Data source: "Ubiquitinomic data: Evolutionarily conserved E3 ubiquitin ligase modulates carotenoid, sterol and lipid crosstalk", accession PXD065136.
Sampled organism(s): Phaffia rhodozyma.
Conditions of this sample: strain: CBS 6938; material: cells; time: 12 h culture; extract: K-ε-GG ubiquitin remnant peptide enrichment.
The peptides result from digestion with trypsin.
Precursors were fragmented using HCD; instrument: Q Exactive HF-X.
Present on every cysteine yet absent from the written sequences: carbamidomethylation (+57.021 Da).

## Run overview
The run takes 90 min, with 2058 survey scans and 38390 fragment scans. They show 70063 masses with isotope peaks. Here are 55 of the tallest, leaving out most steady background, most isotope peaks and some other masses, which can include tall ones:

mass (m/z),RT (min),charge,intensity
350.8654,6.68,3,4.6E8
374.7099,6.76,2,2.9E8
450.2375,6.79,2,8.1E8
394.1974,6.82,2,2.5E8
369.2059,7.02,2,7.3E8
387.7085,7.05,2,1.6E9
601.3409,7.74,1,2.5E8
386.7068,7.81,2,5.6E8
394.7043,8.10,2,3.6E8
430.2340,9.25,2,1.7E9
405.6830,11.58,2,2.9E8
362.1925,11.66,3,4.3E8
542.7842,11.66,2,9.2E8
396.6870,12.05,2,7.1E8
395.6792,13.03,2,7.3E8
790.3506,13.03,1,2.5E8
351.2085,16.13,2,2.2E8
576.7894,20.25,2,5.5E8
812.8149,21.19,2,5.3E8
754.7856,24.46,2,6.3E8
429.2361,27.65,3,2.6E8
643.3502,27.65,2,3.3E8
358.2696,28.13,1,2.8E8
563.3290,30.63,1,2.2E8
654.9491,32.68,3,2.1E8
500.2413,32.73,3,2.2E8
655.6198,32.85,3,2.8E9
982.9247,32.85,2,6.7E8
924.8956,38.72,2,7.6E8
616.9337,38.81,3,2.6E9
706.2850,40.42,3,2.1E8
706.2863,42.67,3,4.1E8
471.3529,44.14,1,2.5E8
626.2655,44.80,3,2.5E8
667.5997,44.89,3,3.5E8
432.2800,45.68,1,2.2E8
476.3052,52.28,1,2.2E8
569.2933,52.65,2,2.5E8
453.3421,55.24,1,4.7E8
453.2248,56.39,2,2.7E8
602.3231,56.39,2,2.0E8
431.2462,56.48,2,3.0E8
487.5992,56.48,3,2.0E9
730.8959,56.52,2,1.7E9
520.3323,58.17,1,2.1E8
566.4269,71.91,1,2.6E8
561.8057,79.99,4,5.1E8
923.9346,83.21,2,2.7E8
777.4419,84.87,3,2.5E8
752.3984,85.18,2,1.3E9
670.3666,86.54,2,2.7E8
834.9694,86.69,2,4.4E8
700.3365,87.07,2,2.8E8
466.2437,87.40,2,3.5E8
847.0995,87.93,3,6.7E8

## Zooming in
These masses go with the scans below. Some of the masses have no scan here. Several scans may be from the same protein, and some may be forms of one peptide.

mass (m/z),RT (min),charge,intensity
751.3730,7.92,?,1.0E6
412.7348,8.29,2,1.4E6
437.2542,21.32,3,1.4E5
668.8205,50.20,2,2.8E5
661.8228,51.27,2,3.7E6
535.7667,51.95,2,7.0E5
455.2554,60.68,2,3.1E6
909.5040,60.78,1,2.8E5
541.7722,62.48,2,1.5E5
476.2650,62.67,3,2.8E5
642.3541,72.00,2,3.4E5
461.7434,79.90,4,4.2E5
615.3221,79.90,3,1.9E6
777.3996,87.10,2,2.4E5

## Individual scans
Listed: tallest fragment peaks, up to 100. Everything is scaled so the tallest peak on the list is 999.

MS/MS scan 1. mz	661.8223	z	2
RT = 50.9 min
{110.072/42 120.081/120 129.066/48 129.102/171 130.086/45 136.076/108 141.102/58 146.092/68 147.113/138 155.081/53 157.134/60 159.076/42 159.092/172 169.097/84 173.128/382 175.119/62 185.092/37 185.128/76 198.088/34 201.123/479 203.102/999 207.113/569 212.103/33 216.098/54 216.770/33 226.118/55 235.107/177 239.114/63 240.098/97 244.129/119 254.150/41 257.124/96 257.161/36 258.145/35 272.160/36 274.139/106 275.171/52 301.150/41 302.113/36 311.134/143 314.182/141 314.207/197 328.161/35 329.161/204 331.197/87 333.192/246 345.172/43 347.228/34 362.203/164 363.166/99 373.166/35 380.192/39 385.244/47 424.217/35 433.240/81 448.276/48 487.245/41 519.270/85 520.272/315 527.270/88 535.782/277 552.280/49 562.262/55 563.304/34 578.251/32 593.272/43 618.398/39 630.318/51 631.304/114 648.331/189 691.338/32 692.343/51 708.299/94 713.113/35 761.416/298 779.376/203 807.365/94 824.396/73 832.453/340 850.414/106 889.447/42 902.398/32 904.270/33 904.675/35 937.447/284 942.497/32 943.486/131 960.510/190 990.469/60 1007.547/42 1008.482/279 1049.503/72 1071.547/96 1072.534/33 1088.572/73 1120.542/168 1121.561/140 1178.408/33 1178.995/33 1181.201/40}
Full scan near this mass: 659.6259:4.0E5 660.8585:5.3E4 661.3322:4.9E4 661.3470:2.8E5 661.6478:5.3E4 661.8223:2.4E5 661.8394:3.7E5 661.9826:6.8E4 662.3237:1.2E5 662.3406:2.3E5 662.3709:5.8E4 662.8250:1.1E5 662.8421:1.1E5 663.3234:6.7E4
Best candidate: unidentified
Seems to contain ions of: SLLASASEDTTVK/2 at m/z 661.35, with y1 147.11, b2 201.12, b3 314.21, y3 347.23, b4 385.24, y4 448.28, y5 563.30, y6 692.34, y7 779.38, y8 850.41, y9 937.45, y10 1008.48, y11 1121.56

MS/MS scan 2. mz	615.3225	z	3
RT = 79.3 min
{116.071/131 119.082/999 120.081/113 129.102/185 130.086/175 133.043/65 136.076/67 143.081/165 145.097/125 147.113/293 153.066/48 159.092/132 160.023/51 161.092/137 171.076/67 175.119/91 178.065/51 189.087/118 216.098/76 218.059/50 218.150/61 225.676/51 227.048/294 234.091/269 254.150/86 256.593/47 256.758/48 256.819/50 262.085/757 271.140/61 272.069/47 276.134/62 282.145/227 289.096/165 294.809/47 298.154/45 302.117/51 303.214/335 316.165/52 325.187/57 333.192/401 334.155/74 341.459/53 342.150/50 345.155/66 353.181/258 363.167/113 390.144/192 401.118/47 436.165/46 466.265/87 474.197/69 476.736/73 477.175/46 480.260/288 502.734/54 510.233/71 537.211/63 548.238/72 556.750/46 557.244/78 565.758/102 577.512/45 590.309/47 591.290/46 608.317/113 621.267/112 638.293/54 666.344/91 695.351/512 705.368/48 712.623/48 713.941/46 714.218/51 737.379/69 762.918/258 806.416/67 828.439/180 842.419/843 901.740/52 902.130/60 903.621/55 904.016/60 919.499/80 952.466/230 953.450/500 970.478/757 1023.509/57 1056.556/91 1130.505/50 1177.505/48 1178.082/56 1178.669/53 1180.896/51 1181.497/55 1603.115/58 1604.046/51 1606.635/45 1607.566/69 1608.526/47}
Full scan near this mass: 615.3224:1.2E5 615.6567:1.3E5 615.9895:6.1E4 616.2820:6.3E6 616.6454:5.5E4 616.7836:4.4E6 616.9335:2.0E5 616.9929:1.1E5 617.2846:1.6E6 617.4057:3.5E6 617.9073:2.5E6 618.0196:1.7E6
Best candidate: STMGGQLLHLTGMVDKR
Assignment confidence: 0.90
Explained peaks:
* 161.09 = a2
* 171.08 = b2-H2O
* 175.12 = y1
* 189.09 = b2
* 302.12 = b3-H2O
* 303.21 = y2
* 316.17 = y5-NH3++
* 705.37 = y6
* 762.92 = y14++
* 806.42 = y7
* 828.44 = y15++
* 919.50 = y8
* 1056.56 = y9
Further peaks fit a co-eluting peptide: TCQFSQFWK/2 at m/z 616.28, with y1 147.11, b2 262.09, y2 333.19, b3 390.14, y3 480.26, b4 537.21, y4 608.32, y5 695.35, y6 842.42, y7 970.48, y8 1130.51

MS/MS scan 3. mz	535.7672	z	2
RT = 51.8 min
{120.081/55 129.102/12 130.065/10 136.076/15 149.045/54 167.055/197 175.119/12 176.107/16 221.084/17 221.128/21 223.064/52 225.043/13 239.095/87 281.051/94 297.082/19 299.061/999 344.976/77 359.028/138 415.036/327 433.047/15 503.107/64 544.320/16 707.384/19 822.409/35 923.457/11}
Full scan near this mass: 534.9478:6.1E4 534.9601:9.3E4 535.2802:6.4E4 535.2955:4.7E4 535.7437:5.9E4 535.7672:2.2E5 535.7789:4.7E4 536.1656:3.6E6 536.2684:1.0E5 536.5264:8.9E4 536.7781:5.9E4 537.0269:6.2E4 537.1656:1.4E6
Best candidate: FTDYAQLGR
Assignment confidence: 0.90
Explained peaks:
* 120.08 = imm(F)
* 136.08 = imm(Y)
* 175.12 = y1
* 221.13 = a2
* 544.32 = y5
* 707.38 = y6
* 822.41 = y7
* 923.46 = y8

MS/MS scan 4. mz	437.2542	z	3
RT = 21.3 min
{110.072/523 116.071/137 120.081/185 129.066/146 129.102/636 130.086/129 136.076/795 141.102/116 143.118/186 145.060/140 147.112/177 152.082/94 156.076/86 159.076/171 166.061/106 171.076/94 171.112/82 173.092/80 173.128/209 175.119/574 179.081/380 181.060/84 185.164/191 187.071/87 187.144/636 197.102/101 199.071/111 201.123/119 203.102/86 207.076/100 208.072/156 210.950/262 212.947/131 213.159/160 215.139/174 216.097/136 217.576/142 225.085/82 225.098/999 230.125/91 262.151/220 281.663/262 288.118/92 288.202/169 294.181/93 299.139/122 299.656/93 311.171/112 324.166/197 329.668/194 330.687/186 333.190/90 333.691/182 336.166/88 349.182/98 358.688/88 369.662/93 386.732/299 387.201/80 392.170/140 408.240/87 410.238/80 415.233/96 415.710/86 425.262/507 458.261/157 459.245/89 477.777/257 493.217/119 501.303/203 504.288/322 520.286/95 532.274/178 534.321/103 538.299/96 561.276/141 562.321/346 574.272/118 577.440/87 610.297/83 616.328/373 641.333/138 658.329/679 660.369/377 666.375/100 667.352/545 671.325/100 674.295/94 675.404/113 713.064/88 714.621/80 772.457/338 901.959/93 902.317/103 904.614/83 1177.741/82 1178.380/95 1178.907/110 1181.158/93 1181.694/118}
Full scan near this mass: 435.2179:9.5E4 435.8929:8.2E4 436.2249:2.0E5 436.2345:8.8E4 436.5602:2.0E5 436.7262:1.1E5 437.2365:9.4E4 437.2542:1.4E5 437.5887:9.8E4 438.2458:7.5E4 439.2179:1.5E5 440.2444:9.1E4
Best candidate: SHVLTPLHHIR
Assignment confidence: 0.99
Explained peaks:
* 110.07 = imm(H)
* 175.12 = y1
* 197.10 = a2
* 225.10 = b2
* 281.66 = y4++
* 288.20 = y2
* 324.17 = b3
* 386.73 = y6++
* 408.24 = y10+++
* 425.26 = y3
* 520.29 = b5-H2O
* 538.30 = b5
* 562.32 = y4
* 675.40 = y5
* 772.46 = y6

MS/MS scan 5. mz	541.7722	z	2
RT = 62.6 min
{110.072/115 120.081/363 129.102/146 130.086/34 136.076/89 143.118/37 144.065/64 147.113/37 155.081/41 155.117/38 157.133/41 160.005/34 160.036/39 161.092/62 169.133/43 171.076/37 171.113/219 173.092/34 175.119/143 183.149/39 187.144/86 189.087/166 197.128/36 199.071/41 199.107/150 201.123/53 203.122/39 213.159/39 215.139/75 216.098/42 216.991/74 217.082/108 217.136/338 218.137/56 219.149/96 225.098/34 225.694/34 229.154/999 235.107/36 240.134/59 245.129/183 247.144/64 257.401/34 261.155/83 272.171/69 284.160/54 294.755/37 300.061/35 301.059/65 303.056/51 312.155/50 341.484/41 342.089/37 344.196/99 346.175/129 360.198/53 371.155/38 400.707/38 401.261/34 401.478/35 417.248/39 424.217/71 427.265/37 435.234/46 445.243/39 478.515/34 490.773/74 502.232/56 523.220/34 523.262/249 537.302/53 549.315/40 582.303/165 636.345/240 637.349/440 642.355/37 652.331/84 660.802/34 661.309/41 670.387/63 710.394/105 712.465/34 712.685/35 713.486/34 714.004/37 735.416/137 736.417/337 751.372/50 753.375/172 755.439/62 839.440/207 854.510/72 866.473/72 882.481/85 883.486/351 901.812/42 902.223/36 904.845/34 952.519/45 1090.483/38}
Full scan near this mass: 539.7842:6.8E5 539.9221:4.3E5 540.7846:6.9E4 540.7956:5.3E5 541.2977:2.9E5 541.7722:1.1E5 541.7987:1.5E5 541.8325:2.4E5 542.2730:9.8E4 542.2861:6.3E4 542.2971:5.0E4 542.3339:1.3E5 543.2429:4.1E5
Best candidate: DTLTDLYGGK
Assignment confidence: 0.90
Explained peaks:
* 129.10 = y1-H2O
* 130.09 = y1-NH3
* 136.08 = imm(Y)
* 147.11 = y1
* 189.09 = a2
* 199.07 = b2-H2O
* 217.08 = b2
* 261.16 = y3
* 312.16 = b3-H2O
* 424.22 = y4
* 537.30 = y5
* 652.33 = y6
* 753.38 = y7
Further peaks fit a co-eluting peptide: TPFVIYQGR/2 at m/z 540.80, with y1 175.12, b2 199.11, b3 346.18, y3 360.20, b4 445.24, y4 523.26, y5 636.35, y6 735.42, y7 882.48

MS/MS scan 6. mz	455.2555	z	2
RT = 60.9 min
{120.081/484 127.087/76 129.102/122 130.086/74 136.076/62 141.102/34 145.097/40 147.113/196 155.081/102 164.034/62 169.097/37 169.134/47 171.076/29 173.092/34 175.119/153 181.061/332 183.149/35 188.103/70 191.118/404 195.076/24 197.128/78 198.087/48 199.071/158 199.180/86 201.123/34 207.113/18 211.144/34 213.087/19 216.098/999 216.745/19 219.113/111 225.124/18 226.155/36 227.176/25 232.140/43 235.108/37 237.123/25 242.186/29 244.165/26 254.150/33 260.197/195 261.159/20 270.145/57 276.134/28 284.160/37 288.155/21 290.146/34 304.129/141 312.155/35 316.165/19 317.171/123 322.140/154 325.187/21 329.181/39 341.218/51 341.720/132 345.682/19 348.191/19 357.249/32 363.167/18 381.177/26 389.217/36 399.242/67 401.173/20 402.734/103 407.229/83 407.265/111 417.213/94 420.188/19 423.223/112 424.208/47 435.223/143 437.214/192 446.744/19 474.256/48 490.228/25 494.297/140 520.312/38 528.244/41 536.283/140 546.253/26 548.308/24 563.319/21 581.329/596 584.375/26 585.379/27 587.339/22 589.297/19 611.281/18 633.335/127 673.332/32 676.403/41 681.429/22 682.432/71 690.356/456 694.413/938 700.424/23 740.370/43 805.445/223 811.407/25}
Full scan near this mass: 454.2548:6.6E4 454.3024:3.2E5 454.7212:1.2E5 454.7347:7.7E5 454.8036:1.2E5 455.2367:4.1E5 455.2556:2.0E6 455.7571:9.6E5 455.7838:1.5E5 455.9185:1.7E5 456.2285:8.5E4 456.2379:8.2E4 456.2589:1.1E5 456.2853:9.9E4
Best candidate: SQISSFLK
Assignment confidence: 0.99
Explained peaks:
* 120.08 = imm(F)
* 129.10 = y1-H2O
* 130.09 = y1-NH3
* 147.11 = y1
* 188.10 = a2
* 198.09 = b2-H2O
* 199.07 = b2-NH3
* 201.12 = internal IS
* 207.11 = internal SF-CO
* 216.10 = b2
* 235.11 = internal SF
* 242.19 = y2-H2O
* 260.20 = y2
* 261.16 = internal FL
* 270.15 = internal ISS-H2O
* 288.16 = internal ISS
* 304.13 = internal SSF-H2O
* 312.16 = b3-NH3
* 322.14 = internal SSF
* 329.18 = b3
* 348.19 = internal SFL
* 402.73 = y7-H2O++
* 407.27 = y3
* 435.22 = internal ISSF
* 446.74 = prec-NH3++
* 494.30 = y4
* 563.32 = y5-H2O
* 581.33 = y5
* 676.40 = y6-H2O
* 694.41 = y6
* 805.45 = y7-NH3
Further peaks fit a co-eluting peptide: AFGPVFDR/2 at m/z 454.74, with y1 175.12, b2 219.11, b3 276.13, y2 290.15, y3 437.21, y4 536.28, y5 633.34, y6 690.36

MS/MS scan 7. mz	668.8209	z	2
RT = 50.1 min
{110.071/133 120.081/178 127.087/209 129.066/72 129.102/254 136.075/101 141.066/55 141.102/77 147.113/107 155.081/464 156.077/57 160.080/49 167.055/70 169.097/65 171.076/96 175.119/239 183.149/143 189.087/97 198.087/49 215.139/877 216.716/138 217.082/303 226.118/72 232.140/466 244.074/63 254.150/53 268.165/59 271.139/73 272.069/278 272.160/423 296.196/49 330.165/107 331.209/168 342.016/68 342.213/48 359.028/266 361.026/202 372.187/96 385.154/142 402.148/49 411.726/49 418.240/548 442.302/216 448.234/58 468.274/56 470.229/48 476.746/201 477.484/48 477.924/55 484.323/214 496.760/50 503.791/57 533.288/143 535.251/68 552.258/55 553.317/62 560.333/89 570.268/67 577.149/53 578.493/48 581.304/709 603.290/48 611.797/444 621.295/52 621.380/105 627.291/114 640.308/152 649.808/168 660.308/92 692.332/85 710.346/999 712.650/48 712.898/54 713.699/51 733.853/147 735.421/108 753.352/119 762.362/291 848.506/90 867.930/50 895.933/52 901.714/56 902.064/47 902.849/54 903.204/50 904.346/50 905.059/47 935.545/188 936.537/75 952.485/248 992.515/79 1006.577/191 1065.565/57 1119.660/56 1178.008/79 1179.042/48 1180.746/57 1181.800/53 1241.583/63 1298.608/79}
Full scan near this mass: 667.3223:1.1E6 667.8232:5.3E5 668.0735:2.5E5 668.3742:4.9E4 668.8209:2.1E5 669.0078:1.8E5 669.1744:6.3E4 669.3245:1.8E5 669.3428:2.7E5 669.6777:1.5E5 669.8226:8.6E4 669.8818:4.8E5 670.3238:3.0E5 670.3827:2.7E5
Best candidate: [Gln->pyro-Glu]-QCLK[GG]EYSVGR
Assignment confidence: 0.99
Explained peaks:
* 136.08 = imm(Y)
* 175.12 = y1
* 232.14 = y2
* 244.07 = a2
* 272.07 = b2
* 331.21 = y3
* 385.15 = b3
* 418.24 = y4
* 476.75 = y7++
* 533.29 = y8++
* 535.25 = internal K[GG]EY
* 581.30 = y5
* 627.29 = b4
* 660.31 = prec-NH3++
* 692.33 = y6-H2O
* 710.35 = y6
* 952.49 = y7
* 1065.57 = y8

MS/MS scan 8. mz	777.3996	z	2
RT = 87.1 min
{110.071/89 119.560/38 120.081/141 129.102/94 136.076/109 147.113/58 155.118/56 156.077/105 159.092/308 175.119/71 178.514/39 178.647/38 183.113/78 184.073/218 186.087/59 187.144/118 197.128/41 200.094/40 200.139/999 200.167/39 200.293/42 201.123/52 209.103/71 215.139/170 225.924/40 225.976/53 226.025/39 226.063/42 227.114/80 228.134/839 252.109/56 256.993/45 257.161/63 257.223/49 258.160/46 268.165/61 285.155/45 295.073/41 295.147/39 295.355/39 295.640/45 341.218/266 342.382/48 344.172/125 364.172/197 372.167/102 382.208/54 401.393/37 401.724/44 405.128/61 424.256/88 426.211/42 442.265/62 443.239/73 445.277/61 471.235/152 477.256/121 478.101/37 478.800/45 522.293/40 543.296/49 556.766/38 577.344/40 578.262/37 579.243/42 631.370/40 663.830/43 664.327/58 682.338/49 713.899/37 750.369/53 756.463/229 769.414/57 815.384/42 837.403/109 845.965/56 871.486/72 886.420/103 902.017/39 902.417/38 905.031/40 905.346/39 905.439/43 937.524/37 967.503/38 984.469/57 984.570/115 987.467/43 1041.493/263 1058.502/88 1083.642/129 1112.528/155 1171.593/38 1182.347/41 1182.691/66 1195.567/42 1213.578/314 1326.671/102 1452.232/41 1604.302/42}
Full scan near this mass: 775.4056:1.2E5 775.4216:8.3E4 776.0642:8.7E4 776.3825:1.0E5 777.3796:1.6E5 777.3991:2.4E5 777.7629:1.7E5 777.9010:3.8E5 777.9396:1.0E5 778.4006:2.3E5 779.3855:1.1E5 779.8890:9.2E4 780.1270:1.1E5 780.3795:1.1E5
Best candidate: NIITAGFSCILHAH
Assignment confidence: 0.99
Explained peaks:
* 110.07 = imm(H)
* 120.08 = imm(F)
* 156.08 = y1
* 187.14 = internal IT-CO
* 197.13 = internal IT-H2O
* 200.14 = a2
* 209.10 = y2-H2O
* 215.14 = internal IT
* 227.11 = y2
* 228.13 = b2
* 341.22 = b3
* 364.17 = y3
* 424.26 = b4-H2O
* 442.27 = b4
* 477.26 = y4
* 556.77 = y10++
* 663.83 = y12++
* 664.33 = y12++ iso1
* 750.37 = y6
* 837.40 = y7
* 984.47 = y8
* 1041.49 = y9
* 1112.53 = y10
* 1195.57 = y11-H2O
* 1213.58 = y11
* 1326.67 = y12

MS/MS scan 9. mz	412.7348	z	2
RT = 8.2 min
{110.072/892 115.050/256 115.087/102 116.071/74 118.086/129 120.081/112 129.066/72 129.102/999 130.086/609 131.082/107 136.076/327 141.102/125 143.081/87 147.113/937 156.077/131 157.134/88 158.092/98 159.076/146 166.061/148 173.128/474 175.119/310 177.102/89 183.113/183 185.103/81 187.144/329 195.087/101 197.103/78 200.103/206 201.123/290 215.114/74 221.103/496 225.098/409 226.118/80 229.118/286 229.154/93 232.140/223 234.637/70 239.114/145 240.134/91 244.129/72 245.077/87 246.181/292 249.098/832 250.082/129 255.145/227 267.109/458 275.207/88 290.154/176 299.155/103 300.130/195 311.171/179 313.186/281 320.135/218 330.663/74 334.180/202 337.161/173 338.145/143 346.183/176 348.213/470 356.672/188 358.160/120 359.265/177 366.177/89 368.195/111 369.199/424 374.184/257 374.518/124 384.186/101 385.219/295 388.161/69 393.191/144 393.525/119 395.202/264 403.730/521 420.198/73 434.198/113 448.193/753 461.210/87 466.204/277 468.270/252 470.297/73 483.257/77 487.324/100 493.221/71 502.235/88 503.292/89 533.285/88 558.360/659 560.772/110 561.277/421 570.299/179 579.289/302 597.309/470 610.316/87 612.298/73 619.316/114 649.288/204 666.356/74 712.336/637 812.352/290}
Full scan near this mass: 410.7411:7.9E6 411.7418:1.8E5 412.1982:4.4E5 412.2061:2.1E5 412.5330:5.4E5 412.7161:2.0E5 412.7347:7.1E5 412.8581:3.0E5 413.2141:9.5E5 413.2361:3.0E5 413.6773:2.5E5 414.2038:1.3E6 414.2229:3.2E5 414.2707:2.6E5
Best candidate: EHAQLVK
Assignment confidence: 0.99
Explained peaks:
* 110.07 = imm(H)
* 129.10 = y1-H2O
* 130.09 = y1-NH3
* 147.11 = y1
* 229.15 = y2-NH3
* 239.11 = a2
* 246.18 = y2
* 249.10 = b2-H2O
* 267.11 = b2
* 313.19 = internal AQL
* 320.14 = b3-H2O
* 337.16 = internal HAQ
* 338.15 = b3
* 348.21 = y6++
* 359.27 = y3
* 403.73 = prec-H2O++
* 448.19 = b4-H2O
* 466.20 = b4
* 470.30 = y4-NH3
* 487.32 = y4
* 558.36 = y5
* 561.28 = b5-H2O
* 579.29 = b5

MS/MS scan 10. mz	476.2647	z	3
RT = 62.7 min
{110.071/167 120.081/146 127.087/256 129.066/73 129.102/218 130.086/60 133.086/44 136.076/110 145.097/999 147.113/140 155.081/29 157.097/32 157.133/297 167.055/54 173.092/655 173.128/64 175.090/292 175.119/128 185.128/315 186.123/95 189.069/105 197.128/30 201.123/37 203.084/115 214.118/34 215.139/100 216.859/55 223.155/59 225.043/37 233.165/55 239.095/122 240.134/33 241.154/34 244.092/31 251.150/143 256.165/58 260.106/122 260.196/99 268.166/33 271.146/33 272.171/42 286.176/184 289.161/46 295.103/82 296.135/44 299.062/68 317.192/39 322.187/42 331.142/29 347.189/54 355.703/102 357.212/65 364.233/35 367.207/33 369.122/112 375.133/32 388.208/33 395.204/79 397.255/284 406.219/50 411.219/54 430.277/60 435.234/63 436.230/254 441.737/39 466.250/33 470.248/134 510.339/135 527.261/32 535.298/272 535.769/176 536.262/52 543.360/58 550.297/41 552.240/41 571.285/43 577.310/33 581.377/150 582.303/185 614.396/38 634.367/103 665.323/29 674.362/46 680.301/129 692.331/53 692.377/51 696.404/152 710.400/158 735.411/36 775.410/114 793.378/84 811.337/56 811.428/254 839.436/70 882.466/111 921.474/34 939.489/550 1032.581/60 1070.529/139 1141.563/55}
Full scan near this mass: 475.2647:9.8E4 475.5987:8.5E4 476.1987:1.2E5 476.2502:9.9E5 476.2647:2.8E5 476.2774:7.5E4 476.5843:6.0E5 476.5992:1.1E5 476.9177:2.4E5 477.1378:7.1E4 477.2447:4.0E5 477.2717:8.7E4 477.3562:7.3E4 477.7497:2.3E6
Best candidate: VSAHPSITVVFNR
Assignment confidence: 0.90
Explained peaks:
* 110.07 = imm(H)
* 120.08 = imm(F)
* 175.12 = y1
* 240.13 = b3-H2O
* 289.16 = y2
* 367.21 = a4
* 388.21 = b8-H2O++
* 395.20 = b4
* 436.23 = y3
* 535.30 = y4
* 634.37 = y5
* 674.36 = b7-H2O
* 692.38 = b7
* 735.41 = y6
* 775.41 = b8-H2O
* 1032.58 = y9

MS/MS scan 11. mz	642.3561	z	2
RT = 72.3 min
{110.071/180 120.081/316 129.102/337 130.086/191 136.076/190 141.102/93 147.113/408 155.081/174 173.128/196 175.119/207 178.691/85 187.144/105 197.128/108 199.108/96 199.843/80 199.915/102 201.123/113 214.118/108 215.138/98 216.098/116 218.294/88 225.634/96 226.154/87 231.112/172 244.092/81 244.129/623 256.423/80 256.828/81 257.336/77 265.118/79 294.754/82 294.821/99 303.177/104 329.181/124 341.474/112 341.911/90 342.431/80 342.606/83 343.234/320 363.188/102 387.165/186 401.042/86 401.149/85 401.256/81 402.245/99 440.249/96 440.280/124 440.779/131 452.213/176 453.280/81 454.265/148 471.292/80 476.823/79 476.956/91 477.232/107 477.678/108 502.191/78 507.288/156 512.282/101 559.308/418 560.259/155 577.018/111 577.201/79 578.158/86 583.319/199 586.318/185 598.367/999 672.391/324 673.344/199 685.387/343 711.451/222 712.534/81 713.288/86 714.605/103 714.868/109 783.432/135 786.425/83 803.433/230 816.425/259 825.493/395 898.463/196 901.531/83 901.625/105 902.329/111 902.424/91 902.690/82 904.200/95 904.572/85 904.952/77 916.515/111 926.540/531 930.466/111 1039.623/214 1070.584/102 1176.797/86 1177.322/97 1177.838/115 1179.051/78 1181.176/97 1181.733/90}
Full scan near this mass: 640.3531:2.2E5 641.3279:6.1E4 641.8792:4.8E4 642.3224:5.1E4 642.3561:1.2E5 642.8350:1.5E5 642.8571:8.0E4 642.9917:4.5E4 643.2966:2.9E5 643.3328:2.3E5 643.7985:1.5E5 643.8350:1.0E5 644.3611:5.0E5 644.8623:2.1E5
Best candidate: VNGPLMLPVSEK
Assignment confidence: 0.90
Explained peaks:
* 129.10 = y1-H2O
* 130.09 = y1-NH3
* 147.11 = y1
* 214.12 = b2
* 363.19 = y3
* 507.29 = y9++
* 559.31 = y5
* 672.39 = y6
* 803.43 = y7
* 916.52 = y8
* 1070.58 = y10
Further peaks fit a co-eluting peptide: SGVLTNLPVVQR/2 at m/z 641.88, with y1 175.12, b3 244.13, y2 303.18, y3 402.25, y5 598.37, b7 685.39, y6 711.45, y7 825.49, y8 926.54, y9 1039.62

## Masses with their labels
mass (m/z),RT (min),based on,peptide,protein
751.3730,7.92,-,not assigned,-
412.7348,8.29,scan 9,EHAQLVK,Eukaryotic peptide chain release factor GTP-binding subunit (A0A0F7SH46)
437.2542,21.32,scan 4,SHVLTPLHHIR,BNA4
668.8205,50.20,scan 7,[Gln->pyro-Glu]-QCLK[GG]EYSVGR,BNA4
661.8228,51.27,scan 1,not assigned,-
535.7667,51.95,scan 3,FTDYAQLGR,Eukaryotic peptide chain release factor GTP-binding subunit (A0A0F7SH46)
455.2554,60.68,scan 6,SQISSFLK,Eukaryotic peptide chain release factor GTP-binding subunit (A0A0F7SH46)
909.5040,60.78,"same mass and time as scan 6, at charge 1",SQISSFLK,Eukaryotic peptide chain release factor GTP-binding subunit (A0A0F7SH46)
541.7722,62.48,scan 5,DTLTDLYGGK,Eukaryotic peptide chain release factor GTP-binding subunit (A0A0F7SH46)
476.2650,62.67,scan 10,VSAHPSITVVFNR,BNA4
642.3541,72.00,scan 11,VNGPLMLPVSEK,Eukaryotic peptide chain release factor GTP-binding subunit (A0A0F7SH46)
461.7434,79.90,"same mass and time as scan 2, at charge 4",STMGGQLLHLTGMVDKR,Eukaryotic peptide chain release factor GTP-binding subunit (A0A0F7SH46)
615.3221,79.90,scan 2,STMGGQLLHLTGMVDKR,Eukaryotic peptide chain release factor GTP-binding subunit (A0A0F7SH46)
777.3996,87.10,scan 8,NIITAGFSCILHAH,Eukaryotic peptide chain release factor GTP-binding subunit (A0A0F7SH46)

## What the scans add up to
- Scans 2, 3, 5, 6, 8, 9 and 11: 7 peptides of Eukaryotic peptide chain release factor GTP-binding subunit (A0A0F7SH46, Phaffia rhodozyma). These scans cover residues 281-290, 313-329, 427-433, 464-471, 524-535, 631-644 and 695-703 of its 741 residues.
- Scans 4, 7 and 10: 3 peptides of Kynurenine 3-monooxygenase (BNA4, A0A0F7SVL4, Phaffia rhodozyma). These scans cover residues 124-136, 371-380 and 400-410 of its 518 residues.